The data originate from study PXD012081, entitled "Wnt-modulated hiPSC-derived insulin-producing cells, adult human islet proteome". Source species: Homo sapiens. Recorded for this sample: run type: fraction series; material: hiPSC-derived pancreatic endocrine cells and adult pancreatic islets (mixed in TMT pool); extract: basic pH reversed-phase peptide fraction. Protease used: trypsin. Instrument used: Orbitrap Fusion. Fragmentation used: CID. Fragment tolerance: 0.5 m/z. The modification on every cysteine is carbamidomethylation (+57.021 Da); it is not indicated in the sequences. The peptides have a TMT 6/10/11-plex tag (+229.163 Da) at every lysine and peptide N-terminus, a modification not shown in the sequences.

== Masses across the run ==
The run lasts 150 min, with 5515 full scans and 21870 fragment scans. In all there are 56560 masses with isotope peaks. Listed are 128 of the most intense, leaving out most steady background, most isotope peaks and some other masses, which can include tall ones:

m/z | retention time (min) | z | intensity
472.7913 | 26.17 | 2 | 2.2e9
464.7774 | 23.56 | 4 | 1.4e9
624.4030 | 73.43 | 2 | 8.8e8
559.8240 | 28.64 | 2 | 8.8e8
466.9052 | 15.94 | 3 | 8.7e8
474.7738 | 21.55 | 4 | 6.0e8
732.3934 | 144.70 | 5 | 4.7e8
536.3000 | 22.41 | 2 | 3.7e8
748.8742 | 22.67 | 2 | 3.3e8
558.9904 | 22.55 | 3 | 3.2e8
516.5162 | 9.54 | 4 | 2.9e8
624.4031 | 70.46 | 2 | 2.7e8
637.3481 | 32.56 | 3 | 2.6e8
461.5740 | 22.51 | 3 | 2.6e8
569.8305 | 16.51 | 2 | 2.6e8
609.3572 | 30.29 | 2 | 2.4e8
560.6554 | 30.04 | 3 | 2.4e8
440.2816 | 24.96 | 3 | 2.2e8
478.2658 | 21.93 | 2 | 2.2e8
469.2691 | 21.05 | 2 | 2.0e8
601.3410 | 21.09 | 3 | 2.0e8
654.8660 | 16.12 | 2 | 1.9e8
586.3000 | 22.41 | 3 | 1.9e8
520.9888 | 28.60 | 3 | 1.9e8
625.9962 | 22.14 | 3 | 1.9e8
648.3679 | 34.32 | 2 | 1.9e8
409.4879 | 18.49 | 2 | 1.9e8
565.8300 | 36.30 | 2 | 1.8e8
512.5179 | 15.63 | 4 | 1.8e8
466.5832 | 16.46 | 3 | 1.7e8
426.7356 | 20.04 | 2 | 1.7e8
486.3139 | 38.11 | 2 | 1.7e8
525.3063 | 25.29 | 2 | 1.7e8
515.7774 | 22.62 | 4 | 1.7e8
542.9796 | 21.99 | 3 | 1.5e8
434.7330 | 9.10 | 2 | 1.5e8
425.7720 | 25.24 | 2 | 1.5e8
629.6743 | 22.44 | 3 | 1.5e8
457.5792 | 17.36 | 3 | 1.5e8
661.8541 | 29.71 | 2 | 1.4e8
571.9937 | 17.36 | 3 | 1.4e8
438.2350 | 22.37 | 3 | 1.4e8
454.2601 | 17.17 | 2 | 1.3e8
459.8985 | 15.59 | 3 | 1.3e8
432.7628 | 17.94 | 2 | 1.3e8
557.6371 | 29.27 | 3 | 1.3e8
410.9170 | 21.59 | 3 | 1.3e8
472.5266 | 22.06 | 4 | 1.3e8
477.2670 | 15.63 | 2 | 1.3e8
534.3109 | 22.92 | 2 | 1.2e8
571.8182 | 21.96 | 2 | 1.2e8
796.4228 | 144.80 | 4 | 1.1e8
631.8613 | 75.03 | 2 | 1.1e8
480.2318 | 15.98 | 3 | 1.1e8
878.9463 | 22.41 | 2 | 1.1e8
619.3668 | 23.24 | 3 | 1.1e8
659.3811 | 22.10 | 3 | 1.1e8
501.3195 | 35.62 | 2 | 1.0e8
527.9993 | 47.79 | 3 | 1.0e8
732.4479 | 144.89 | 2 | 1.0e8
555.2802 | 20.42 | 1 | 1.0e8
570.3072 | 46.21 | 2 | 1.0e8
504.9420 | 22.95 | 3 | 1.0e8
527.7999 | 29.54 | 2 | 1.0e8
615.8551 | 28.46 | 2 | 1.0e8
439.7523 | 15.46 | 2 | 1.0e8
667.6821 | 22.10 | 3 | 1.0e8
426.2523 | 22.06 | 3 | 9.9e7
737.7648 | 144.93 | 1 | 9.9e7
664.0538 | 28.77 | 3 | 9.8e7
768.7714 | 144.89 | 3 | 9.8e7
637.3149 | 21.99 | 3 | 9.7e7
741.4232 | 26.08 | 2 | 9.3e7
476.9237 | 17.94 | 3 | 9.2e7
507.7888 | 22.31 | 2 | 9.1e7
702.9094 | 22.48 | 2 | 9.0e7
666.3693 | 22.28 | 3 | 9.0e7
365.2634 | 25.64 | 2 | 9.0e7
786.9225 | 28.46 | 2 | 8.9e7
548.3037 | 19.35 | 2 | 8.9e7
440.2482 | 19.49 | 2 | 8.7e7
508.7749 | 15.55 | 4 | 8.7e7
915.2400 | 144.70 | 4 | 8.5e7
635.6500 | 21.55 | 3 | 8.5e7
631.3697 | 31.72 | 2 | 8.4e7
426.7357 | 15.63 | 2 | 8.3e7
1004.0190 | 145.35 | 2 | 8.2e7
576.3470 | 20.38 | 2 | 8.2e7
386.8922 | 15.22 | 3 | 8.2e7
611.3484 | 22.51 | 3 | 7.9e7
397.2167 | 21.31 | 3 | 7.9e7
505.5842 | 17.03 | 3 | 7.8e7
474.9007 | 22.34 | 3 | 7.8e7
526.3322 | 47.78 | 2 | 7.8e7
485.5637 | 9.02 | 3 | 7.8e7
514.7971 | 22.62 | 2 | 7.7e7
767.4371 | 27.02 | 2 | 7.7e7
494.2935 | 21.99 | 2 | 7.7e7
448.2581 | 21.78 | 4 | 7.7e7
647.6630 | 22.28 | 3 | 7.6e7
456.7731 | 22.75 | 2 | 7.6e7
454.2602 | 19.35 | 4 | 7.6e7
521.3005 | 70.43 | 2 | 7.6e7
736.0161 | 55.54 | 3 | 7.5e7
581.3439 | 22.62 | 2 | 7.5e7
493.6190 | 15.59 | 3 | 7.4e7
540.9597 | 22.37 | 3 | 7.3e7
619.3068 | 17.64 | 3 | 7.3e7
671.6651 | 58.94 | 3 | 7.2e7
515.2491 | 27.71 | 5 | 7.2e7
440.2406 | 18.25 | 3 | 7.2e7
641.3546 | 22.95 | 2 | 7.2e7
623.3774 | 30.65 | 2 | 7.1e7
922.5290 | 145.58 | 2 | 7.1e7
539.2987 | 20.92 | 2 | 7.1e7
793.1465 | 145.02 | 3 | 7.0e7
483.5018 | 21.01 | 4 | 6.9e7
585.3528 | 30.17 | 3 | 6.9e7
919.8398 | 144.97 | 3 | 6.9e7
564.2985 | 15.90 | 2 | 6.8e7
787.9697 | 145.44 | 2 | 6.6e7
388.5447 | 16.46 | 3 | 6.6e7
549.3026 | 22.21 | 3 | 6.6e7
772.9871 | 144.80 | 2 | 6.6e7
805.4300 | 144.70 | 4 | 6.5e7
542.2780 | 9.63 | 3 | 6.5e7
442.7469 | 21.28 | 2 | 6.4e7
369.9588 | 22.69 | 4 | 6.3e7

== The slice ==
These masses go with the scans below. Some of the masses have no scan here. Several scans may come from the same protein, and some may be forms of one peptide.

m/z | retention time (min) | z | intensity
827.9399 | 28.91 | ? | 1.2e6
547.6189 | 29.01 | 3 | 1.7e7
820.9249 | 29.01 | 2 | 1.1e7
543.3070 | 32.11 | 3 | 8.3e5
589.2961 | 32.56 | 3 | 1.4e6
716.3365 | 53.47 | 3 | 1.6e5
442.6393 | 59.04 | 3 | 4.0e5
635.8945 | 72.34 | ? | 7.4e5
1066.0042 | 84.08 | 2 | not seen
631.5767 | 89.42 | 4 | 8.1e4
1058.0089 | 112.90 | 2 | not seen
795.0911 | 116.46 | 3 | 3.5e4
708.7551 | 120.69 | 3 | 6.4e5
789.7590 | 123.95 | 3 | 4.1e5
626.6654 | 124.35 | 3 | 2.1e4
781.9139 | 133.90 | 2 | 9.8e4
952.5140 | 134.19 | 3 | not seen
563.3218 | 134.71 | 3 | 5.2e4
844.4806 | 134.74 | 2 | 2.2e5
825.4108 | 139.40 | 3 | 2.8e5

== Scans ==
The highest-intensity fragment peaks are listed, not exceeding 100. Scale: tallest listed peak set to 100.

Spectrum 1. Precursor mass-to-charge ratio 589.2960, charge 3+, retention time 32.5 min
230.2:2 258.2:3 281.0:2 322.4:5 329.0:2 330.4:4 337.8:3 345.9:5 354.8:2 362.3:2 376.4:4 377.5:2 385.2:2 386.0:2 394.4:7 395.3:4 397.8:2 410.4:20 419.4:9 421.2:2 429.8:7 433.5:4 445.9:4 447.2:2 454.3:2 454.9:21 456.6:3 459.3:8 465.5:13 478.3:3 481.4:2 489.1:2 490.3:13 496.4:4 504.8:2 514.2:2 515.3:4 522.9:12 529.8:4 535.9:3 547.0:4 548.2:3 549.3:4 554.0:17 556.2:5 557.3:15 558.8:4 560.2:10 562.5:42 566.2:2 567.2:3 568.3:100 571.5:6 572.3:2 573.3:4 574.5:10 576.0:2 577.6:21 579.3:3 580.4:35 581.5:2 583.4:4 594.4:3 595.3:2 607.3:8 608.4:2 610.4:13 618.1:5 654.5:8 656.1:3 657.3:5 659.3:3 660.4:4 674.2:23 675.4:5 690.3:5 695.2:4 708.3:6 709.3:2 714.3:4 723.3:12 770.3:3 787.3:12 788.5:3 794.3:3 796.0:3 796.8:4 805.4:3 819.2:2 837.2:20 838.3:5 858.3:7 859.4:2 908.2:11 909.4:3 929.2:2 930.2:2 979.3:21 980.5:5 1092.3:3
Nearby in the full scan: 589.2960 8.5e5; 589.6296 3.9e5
Fragment annotation: 459.3 is y3 +HM[Oxidation]R; 560.2 is y4 +T; 674.2 is y5 +N; 787.3 is y6 +L; 858.3 is y7 +A; 465.5 is y8++ +A; 580.4 is y10++ +TE; 478.3 is b2 +TF; 607.3 is b3 +E; 708.3 is b4 +T; 837.2 is b5 +E; 419.4 is b5++; 908.2 is b6 +A; 454.9 is b6++; 979.3 is b7 +A; 490.3 is b7++; 723.3 is b11++; 608.4 is b3 iso1; 709.3 is b4 iso1; 838.3 is b5 iso1; 859.4 is y7 iso1
Match: TFETEAALNTHM[Oxidation]R - 99%
From: Zinc finger protein 532 (ZNF532, Q9HCE3)

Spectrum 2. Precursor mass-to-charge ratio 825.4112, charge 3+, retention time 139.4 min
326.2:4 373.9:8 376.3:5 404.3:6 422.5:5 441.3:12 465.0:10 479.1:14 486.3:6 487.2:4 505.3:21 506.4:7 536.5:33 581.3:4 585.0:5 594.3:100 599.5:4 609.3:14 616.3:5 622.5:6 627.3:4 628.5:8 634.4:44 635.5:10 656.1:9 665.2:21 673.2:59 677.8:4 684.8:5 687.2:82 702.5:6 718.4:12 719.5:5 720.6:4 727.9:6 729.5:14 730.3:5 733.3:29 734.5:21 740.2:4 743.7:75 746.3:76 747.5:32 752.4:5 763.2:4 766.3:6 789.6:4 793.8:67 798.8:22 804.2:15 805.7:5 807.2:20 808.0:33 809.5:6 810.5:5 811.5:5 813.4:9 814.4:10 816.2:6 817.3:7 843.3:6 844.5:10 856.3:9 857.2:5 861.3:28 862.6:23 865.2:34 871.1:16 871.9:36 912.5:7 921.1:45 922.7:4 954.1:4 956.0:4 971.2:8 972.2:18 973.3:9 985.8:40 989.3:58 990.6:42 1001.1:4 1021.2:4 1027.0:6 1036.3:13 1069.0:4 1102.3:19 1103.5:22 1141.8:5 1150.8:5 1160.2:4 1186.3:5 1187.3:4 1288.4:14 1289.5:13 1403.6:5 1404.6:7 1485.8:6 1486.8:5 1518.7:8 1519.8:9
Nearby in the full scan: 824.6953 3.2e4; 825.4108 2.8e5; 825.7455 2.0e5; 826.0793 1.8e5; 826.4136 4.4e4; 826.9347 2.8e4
Fragment annotation: 404.3 is y3 +TQR; 505.3 is y4 +T; 634.4 is y5 +E; 733.3 is y6 +V; 861.3 is y7 +Q; 989.3 is y8 +Q; 1102.3 is y9 +I; 1288.4 is y10 +W; 1403.6 is y11 +D; 702.5 is y11++; 1518.7 is y12 +D; 865.2 is y14++ +PL; 609.3 is b3 +DTY; 746.3 is b4 +H; 373.9 is b4++; 479.1 is b6++ +PL; 536.5 is b7++ +D; 594.3 is b8++ +D; 687.2 is b9++ +W; 1485.8 is b10 +I; 743.7 is b10++; 871.9 is b12++ +QQ; 921.1 is b13++ +V; 985.8 is b14++ +E; 1036.3 is b15++ +T; 1150.8 is b17++ +TQ; 616.3 is y5-H2O; 844.5 is y7-NH3; 862.6 is b12-H2O++; 581.3 is a3; 718.4 is a4; 798.8 is b11-NH3++ or b11-H2O++; 807.2 is b11++ or y13-H2O++; 506.4 is y4 iso1; 635.5 is y5 iso1; 1289.5 is y10 iso1; 1486.8 is b10 iso1; 1519.8 is y12 iso1
Match: DTYHPLDDWIQQVETTQR - 99%
From: Dystonin (DST, Q03001)

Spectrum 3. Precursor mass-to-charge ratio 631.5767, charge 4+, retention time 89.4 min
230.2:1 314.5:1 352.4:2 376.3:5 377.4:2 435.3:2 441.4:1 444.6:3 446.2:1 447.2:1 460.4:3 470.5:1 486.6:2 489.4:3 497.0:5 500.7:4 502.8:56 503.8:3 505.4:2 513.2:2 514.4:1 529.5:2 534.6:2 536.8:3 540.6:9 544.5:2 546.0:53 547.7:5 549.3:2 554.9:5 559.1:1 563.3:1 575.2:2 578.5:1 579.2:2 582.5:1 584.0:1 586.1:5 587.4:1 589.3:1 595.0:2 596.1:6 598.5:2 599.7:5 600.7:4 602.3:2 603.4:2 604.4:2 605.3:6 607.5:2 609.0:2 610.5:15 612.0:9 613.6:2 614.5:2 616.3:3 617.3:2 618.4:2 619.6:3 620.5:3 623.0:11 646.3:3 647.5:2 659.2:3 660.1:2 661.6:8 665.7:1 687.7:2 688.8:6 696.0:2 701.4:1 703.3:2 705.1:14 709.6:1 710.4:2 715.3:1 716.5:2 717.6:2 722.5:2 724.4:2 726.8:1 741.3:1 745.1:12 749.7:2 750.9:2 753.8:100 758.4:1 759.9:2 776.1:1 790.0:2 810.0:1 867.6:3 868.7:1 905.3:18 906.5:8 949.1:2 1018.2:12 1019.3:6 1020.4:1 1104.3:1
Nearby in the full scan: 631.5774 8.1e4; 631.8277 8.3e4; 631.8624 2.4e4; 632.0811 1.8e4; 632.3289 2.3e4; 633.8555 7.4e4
Fragment annotation: 376.3 is y1 +K; 513.2 is y2 +H; 612.0 is y8++; 661.6 is y9++ +V; 705.1 is y10++ +S; 753.8 is y11++ +P; 502.8 is y11+++; 540.6 is y12+++ +L; 867.6 is y13++ +D; 646.3 is b3 +TEW; 703.3 is b4 +G; 905.3 is b6 +SD; 1018.2 is b7 +L; 745.1 is y11-NH3++; 1019.3 is b7 iso1
Match: TEWGSDLPSVESHLENHK - 99%
From: Dystonin (DST, Q03001)

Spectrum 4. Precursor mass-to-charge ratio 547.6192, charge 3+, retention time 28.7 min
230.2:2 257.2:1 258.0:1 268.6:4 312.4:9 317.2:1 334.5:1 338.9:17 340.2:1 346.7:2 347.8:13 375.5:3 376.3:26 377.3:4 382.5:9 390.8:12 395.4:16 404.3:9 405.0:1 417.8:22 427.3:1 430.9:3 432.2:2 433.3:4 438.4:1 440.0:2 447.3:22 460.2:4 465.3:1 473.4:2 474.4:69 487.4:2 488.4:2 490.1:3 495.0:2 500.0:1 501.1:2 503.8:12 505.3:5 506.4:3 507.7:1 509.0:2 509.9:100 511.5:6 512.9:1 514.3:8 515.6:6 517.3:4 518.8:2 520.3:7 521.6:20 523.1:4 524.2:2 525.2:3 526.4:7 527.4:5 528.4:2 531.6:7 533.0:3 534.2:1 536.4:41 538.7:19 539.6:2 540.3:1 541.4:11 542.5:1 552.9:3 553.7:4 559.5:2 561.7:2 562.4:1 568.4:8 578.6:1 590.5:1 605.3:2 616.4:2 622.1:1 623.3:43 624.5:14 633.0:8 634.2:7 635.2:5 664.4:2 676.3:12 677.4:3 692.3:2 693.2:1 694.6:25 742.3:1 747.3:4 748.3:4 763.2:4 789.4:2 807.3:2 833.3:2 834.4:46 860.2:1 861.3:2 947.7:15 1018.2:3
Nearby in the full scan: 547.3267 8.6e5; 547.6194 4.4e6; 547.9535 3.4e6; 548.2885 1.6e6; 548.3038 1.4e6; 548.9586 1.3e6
Fragment annotation: 376.3 is y1 +K; 536.4 is y2 +C; 623.3 is y3 +S; 312.4 is y3++; 694.6 is y4 +A; 347.8 is y4++; 404.3 is y5++ +I; 440.0 is y6++ +A; 533.0 is y8++ +DA; 382.5 is b5++; 834.4 is b6 +A; 417.8 is b6++; 947.7 is b7 +I; 474.4 is b7++; 509.9 is b8++ +A; 395.4 is y5-H2O++; 377.3 is y1 iso1; 624.5 is y3 iso1
Match: AEM[Oxidation]DAAIASCK - 99%
From: Methylmalonate-semialdehyde/malonate-semialdehyde dehydrogenase [acylating], mitochondrial (ALDH6A1, Q02252)

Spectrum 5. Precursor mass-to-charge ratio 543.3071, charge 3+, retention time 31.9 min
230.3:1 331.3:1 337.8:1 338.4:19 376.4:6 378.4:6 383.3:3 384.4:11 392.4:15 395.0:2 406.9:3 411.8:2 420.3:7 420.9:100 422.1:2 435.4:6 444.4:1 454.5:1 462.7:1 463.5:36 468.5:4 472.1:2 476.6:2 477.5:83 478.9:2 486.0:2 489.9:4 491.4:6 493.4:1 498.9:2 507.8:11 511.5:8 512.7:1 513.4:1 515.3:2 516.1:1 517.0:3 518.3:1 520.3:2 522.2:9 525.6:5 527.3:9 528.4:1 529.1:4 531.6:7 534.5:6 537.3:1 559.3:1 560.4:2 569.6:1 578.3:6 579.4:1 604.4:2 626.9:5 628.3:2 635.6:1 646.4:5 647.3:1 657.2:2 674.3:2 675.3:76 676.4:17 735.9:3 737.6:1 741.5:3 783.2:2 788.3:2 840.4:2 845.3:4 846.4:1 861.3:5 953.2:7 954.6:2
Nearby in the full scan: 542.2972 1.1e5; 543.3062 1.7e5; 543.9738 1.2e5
Fragment annotation: 376.4 is y1 +K; 491.4 is y2 +D; 578.3 is y3 +S; 675.3 is y4 +P; 338.4 is y4++; 845.3 is y6 +GL; 646.4 is b4; 392.4 is b5++ +H; 840.4 is b6 +G; 420.9 is b6++; 477.5 is b7++ +L; 579.4 is y3 iso1; 647.3 is b4 iso1; 676.4 is y4 iso1; 846.4 is y6 iso1
Match: EISSHGLPSDK - 99%
From: Dystonin (DST, Q03001)

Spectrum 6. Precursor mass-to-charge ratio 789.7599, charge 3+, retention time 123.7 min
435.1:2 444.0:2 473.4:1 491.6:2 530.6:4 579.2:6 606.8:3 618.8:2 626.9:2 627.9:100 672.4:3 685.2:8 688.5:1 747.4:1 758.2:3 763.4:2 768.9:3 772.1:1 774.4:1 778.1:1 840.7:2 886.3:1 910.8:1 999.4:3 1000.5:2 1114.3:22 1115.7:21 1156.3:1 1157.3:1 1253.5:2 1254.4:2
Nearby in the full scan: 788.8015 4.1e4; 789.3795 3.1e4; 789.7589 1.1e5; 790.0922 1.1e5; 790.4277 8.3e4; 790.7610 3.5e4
Fragment annotation: 579.2 is y9++; 1253.5 is y10 +P; 685.2 is y11++ +D; 672.4 is b4; 999.4 is b7 +ITL; 1114.3 is b8 +D; 606.8 is b9++ +P; 1000.5 is b7 iso1; 1254.4 is y10 iso1
Match: ELAEITLDPPPNCSAGPK - 90%
From: Ubiquitin-conjugating enzyme E2 E2 (UBE2E2, Q96LR5) (or a close relative)

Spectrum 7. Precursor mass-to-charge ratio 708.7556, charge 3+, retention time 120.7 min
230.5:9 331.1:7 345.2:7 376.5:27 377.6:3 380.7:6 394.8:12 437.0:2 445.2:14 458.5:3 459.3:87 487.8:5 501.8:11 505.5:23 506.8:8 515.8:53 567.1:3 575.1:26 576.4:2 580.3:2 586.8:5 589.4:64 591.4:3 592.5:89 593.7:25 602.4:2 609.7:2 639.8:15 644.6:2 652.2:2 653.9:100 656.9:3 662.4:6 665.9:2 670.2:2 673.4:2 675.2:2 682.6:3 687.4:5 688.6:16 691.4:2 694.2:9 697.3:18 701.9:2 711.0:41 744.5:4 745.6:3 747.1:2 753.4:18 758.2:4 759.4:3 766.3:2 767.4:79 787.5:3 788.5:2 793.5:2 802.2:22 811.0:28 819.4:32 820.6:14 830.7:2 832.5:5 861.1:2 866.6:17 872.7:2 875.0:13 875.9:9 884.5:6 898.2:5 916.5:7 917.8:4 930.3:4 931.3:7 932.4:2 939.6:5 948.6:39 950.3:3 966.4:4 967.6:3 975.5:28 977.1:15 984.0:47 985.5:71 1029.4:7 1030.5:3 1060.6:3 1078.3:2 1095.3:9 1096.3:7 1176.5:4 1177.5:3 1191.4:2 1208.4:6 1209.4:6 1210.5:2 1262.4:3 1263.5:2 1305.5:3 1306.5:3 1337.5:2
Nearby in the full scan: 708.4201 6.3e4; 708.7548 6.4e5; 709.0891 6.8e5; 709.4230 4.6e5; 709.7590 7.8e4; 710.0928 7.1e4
Fragment annotation: 376.5 is y1 +K; 505.5 is y2 +E; 592.5 is y3 +S; 819.4 is y5 +NL; 948.6 is y6 +E; 688.6 is b2 +TK; 787.5 is b3 +V; 394.8 is b3++; 459.3 is b4++ +E; 515.8 is b5++ +L; 589.4 is b6++ +F; 767.4 is b9++ +ENL; 875.0 is b11++ +SE; 377.6 is y1 iso1; 593.7 is y3 iso1; 788.5 is b3 iso1
Match: TKVELFENLSEK - 99%
From: Dystonin (DST, Q03001)

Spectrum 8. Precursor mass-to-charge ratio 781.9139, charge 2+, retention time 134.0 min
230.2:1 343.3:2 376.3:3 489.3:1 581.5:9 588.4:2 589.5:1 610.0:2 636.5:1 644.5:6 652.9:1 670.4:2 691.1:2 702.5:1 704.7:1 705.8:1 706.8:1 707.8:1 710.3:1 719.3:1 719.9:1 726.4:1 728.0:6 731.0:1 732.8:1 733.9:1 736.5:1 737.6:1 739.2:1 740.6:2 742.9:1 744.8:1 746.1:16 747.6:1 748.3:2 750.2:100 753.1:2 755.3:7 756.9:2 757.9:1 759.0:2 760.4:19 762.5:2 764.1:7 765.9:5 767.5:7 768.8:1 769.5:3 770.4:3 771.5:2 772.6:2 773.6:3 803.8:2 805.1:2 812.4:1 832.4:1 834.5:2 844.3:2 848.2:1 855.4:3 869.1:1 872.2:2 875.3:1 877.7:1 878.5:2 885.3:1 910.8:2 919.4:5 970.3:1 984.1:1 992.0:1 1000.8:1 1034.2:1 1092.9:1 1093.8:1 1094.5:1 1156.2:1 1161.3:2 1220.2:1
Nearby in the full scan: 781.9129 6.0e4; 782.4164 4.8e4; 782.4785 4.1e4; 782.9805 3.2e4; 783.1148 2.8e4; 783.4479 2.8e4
Fragment annotation: 919.4 is y8; 644.5 is b3 +LWD; 755.3 is b4-H2O
Match: LWDEVM[Oxidation]QAVAR - 90%
From: TRPM8 channel-associated factor 1 (TCAF1, Q9Y4C2)

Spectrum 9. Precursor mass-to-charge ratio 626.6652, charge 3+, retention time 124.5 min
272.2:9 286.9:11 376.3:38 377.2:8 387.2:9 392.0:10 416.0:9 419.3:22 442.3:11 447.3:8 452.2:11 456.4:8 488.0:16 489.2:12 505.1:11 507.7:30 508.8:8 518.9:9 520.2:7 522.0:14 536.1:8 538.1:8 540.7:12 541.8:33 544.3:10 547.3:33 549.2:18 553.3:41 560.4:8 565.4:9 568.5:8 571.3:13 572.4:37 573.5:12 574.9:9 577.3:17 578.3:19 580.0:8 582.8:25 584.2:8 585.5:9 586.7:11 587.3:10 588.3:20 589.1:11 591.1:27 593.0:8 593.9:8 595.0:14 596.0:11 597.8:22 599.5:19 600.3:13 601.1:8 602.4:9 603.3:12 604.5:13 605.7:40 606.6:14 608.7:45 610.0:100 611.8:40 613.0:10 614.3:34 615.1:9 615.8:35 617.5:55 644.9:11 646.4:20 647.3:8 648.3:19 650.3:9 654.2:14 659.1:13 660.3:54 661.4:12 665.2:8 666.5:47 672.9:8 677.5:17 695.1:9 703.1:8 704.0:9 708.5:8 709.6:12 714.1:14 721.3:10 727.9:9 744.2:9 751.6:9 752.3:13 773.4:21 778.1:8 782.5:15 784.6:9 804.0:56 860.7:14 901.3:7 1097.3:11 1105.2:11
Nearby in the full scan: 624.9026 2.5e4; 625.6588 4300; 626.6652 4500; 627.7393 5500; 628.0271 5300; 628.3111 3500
Fragment annotation: 272.2 is y2 +PR; 419.3 is y3 +M[Oxidation]; 547.3 is y4 +Q; 660.3 is y5 +I; 773.4 is y6 +I; 615.8 is y10++; 751.6 is y13++ +AEA; 577.3 is b3 +FAE; 648.3 is b4 +A; 553.3 is b8++; 610.0 is b9++ +I; 666.5 is b10++ +I; 804.0 is b12++ +QM[Oxidation]; 661.4 is y5 iso1
Match: FAEAPSCLIIQM[Oxidation]PR - 90%
From: Ubiquitin carboxyl-terminal hydrolase CYLD (CYLD, Q9NQC7)

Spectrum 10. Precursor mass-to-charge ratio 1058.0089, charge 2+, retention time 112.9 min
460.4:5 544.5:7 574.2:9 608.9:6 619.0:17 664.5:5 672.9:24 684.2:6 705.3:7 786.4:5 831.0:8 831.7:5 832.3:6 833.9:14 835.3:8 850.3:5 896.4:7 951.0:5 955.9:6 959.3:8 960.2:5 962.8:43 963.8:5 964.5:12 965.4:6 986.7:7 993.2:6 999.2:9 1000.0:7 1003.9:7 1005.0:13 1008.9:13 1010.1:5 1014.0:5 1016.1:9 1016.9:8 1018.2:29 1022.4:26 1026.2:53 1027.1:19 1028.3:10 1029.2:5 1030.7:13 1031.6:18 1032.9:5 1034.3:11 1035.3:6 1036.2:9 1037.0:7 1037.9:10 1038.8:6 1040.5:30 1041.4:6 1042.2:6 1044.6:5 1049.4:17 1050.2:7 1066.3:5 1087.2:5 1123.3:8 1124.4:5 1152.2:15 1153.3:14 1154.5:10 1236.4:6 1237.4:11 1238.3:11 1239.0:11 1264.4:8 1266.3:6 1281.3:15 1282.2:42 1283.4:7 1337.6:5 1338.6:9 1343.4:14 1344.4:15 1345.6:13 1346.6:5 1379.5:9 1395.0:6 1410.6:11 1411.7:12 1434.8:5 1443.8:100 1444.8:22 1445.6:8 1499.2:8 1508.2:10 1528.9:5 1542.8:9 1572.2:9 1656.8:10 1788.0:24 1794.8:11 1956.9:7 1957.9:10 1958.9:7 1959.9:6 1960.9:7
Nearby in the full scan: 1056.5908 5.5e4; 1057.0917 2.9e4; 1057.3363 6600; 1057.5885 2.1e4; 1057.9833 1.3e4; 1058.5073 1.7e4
Fragment annotation: 850.3 is y8; 964.5 is y9 +N; 1152.2 is y11 +ST; 1281.3 is y12 +E; 1410.6 is y13 +E; 574.2 is b3 +VMN; 705.3 is b4 +M; 832.3 is y8-H2O; 1264.4 is y12-NH3; 1022.4 is a7; 1123.3 is a8; 1237.4 is a9; 965.4 is y9 iso1; 1411.7 is y13 iso1
Match: VMNMEESTNGSLAAEFR - 90%
From: Signal transducer and activator of transcription 1-alpha/beta (STAT1, P42224)

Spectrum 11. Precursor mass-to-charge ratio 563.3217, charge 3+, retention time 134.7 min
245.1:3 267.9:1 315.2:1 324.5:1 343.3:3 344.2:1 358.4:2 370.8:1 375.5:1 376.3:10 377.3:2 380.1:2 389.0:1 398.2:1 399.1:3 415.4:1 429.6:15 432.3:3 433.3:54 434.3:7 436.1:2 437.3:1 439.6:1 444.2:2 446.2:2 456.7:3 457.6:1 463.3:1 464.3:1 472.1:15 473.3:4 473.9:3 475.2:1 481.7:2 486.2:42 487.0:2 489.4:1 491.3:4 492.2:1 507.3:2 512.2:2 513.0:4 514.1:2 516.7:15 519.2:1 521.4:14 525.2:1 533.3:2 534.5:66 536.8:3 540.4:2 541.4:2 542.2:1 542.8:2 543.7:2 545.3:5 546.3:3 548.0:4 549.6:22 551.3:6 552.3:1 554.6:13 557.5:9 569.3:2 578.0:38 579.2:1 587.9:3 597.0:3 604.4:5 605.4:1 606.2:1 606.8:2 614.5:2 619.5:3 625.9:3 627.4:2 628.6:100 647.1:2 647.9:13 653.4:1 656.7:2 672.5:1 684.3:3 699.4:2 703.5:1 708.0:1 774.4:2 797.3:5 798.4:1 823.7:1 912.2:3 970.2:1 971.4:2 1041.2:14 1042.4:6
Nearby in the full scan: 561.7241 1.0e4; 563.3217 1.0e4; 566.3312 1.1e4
Fragment annotation: 376.3 is y1 +K; 433.3 is y2 +G; 534.5 is y3 +T; 343.3 is b1 +I; 569.3 is b3 +PE; 684.3 is b4 +D; 797.3 is b5 +L; 456.7 is b6++ +D; 1041.2 is b7 +E; 521.4 is b7++; 578.0 is b8++ +I; 628.6 is b9++ +T; 647.9 is b10-H2O++; 541.4 is a3; 557.5 is parent-H2O+++; 377.3 is y1 iso1; 434.3 is y2 iso1; 798.4 is b5 iso1; 1042.4 is b7 iso1
Match: IPEDLDEITGK - 99%
From: MORC family CW-type zinc finger protein 3 (MORC3, Q14149)

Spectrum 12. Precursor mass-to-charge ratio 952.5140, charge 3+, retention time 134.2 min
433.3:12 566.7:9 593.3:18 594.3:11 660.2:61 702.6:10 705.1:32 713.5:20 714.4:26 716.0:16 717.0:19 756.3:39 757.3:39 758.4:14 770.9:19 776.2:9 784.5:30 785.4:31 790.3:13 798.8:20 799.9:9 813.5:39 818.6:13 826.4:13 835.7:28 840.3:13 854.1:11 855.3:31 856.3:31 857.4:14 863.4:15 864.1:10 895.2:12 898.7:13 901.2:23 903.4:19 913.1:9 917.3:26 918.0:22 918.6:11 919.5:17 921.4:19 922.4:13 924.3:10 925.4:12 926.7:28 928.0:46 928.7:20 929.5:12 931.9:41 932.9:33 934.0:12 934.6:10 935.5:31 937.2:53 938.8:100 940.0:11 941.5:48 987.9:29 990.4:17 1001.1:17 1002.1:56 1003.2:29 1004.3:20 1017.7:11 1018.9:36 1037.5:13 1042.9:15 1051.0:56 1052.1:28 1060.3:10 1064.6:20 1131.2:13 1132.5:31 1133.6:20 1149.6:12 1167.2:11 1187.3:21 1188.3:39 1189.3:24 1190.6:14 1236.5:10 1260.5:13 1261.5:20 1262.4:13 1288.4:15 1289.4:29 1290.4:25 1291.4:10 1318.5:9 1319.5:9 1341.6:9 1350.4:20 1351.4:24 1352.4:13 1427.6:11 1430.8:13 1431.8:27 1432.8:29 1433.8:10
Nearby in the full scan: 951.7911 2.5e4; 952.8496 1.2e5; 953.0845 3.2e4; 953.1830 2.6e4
Fragment annotation: 433.3 is y2 +GK; 593.3 is y3 +C; 756.3 is y4 +Y; 855.3 is y5 +V; 1002.1 is y6 +F; 1187.3 is y8 +GQ; 1288.4 is y9 +T; 713.5 is y10++ +H; 990.4 is y16++; 1260.5 is b9; 1430.8 is b11 +GI; 716.0 is b11++; 784.5 is b12++ +H; 928.0 is b15++ +TGQ; 1001.1 is b16++ +F; 1051.0 is b17++ +V; 1132.5 is b18++ +Y; 1003.2 is y6 iso1
Match: RTELFIAAEGIHTGQFVYCGK - 99%
From: Large ribosomal subunit protein uL2 (RPL8, P62917)

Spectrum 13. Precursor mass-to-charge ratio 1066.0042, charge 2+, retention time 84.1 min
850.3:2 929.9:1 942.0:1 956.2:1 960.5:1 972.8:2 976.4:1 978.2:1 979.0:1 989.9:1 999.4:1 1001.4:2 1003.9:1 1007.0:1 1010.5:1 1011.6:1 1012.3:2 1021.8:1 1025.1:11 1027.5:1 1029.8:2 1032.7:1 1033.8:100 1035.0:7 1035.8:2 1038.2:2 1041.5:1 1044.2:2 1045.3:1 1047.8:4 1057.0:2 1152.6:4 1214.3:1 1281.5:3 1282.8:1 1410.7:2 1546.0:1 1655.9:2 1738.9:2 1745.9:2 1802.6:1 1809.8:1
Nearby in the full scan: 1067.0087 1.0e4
Fragment annotation: 1152.6 is y11; 1038.2 is a7
Match: VM[Oxidation]NMEESTNGSLAAEFR - 50%; VMNM[Oxidation]EESTNGSLAAEFR - 40%
These differ only in where the modification sits.
From: Signal transducer and activator of transcription 1-alpha/beta (STAT1, P42224)

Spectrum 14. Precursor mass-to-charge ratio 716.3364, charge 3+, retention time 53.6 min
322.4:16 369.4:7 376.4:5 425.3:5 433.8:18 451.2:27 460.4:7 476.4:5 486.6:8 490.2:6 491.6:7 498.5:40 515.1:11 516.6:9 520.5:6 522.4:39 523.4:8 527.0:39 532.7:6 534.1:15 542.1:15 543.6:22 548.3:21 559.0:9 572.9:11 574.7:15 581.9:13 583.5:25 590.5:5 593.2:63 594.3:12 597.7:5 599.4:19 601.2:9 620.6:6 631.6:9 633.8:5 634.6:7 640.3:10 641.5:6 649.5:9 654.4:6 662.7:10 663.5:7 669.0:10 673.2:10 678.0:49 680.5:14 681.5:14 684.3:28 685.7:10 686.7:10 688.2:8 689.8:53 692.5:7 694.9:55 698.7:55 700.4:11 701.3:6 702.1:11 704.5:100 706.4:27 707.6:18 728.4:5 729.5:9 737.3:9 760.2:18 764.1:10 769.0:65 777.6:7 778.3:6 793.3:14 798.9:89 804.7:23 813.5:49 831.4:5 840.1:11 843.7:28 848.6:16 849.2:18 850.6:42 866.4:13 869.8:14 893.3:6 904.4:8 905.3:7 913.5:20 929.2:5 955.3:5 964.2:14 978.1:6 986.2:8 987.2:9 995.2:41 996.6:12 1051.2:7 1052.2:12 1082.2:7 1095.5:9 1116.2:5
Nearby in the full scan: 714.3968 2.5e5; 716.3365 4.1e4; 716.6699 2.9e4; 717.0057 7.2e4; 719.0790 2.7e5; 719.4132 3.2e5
Fragment annotation: 322.4 is y2 +FR; 451.2 is y3 +E; 522.4 is y4 +A; 593.2 is y5 +A; 706.4 is y6 +L; 793.3 is y7 +S; 850.6 is y8 +G; 476.4 is b2 +VM[Oxidation]; 590.5 is b3 +N; 737.3 is b4 +M[Oxidation]; 866.4 is b5 +E; 649.5 is b9++; 678.0 is b10++ +G; 813.5 is b13++ +SLA; 913.5 is b15++ +AE; 987.2 is b16++ +F; 769.0 is b12-H2O++; 849.2 is b14++ or b5-NH3; 523.4 is y4 iso1; 594.3 is y5 iso1
Match: VM[Oxidation]NM[Oxidation]EESTNGSLAAEFR - 99%
From: Signal transducer and activator of transcription 1-alpha/beta (STAT1, P42224)

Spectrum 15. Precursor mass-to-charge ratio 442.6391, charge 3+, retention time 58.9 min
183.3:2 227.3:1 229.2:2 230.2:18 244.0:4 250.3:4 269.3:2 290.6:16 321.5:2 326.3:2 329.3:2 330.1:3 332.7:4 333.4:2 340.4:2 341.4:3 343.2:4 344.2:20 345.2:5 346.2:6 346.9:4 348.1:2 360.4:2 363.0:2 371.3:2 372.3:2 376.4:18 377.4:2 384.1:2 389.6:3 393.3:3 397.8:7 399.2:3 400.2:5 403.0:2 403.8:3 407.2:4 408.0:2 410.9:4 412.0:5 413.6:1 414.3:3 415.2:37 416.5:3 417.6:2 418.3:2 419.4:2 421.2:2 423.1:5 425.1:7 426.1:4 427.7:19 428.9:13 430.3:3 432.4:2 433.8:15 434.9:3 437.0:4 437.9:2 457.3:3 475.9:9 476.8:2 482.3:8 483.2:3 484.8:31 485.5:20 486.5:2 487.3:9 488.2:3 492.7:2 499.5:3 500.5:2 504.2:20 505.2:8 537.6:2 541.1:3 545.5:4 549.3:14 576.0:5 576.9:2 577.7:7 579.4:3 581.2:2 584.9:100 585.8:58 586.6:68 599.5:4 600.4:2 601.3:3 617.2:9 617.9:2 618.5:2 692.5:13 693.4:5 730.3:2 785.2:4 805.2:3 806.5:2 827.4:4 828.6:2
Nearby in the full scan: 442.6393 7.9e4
Fragment annotation: 376.4 is y1 +K; 504.2 is y2 +Q; 617.2 is y3 +L; 827.4 is y5 +PL; 343.2 is b1 +L; 475.9 is b6++; 487.3 is y2-NH3; 377.4 is y1 iso1; 488.2 is y2-NH3 iso1; 505.2 is y2 iso1
Match: LRPLLQK - 99%
From: POU domain, class 5, transcription factor 1 (POU5F1, Q01860) (or a close relative)

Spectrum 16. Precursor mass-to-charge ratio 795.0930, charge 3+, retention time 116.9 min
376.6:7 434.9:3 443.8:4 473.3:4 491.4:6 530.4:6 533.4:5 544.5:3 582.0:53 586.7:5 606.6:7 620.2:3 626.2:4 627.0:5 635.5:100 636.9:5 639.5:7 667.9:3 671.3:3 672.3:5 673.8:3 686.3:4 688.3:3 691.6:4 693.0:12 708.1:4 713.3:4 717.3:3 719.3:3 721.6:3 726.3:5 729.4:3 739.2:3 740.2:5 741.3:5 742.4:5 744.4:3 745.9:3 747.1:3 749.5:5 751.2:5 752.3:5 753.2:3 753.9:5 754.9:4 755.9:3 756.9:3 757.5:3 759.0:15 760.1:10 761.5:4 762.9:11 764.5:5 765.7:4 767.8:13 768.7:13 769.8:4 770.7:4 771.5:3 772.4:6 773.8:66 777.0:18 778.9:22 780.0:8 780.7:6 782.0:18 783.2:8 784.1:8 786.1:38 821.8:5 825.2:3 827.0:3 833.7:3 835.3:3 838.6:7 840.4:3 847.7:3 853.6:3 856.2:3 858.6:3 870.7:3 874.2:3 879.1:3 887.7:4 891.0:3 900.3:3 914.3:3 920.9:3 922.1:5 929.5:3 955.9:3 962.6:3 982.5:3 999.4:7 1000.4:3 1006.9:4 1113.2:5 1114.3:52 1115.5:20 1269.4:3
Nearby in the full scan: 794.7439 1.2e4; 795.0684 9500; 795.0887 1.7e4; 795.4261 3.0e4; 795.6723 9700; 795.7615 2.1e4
Fragment annotation: 473.3 is y2 +PK; 530.4 is y3 +G; 688.3 is y5 +SA; 635.5 is y10++; 693.0 is y11++ +D; 672.3 is b4; 1114.3 is b8; 768.7 is b12++; 1115.5 is b8 iso1
Match: ELAEITLDPPP[Oxidation]NCSAGPK - 35%; ELAEITLDPP[Oxidation]PNCSAGPK - 30%; none of these - 35%
These differ only in where the modification sits.
From: Ubiquitin-conjugating enzyme E2 E2 (UBE2E2, Q96LR5) (or a close relative), if the peptide is right

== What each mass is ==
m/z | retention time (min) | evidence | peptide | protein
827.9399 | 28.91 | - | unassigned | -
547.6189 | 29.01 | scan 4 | AEM[Oxidation]DAAIASCK | ALDH6A1
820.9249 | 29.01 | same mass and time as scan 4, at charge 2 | AEM[Oxidation]DAAIASCK | ALDH6A1
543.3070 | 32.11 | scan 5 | EISSHGLPSDK | DST
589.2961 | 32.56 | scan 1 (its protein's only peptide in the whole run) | TFETEAALNTHM[Oxidation]R | ZNF532 (rests on one peptide)
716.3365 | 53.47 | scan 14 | VM[Oxidation]NM[Oxidation]EESTNGSLAAEFR | STAT1
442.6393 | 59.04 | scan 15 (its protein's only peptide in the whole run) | LRPLLQK | POU5F1 (or a close relative) (rests on one peptide)
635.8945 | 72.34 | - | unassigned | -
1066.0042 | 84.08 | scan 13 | VM[Oxidation]NMEESTNGSLAAEFR (site uncertain) | STAT1
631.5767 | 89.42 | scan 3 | TEWGSDLPSVESHLENHK | DST
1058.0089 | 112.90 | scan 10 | VMNMEESTNGSLAAEFR | STAT1
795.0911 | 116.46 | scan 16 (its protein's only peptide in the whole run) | ELAEITLDPPP[Oxidation]NCSAGPK (only a guess) | UBE2E2 (or a close relative), if the peptide is right (rests on one peptide)
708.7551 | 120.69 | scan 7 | TKVELFENLSEK | DST
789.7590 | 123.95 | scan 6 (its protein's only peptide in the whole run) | ELAEITLDPPPNCSAGPK | UBE2E2 (or a close relative) (rests on one peptide)
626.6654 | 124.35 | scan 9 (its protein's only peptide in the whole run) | FAEAPSCLIIQM[Oxidation]PR | CYLD (rests on one peptide)
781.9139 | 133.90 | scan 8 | LWDEVM[Oxidation]QAVAR | TCAF1
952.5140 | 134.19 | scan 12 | RTELFIAAEGIHTGQFVYCGK | RPL8
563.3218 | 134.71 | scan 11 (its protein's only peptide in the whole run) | IPEDLDEITGK | MORC3 (rests on one peptide)
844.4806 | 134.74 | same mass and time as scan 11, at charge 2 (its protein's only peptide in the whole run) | IPEDLDEITGK | MORC3 (rests on one peptide)
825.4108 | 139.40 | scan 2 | DTYHPLDDWIQQVETTQR | DST

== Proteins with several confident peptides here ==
- Scans 2, 3, 5 and 7: 4 peptides of Dystonin (DST, Q03001). These scans cover residues 625-642, 1297-1314, 4266-4277 and 4329-4339 of its 7570 residues.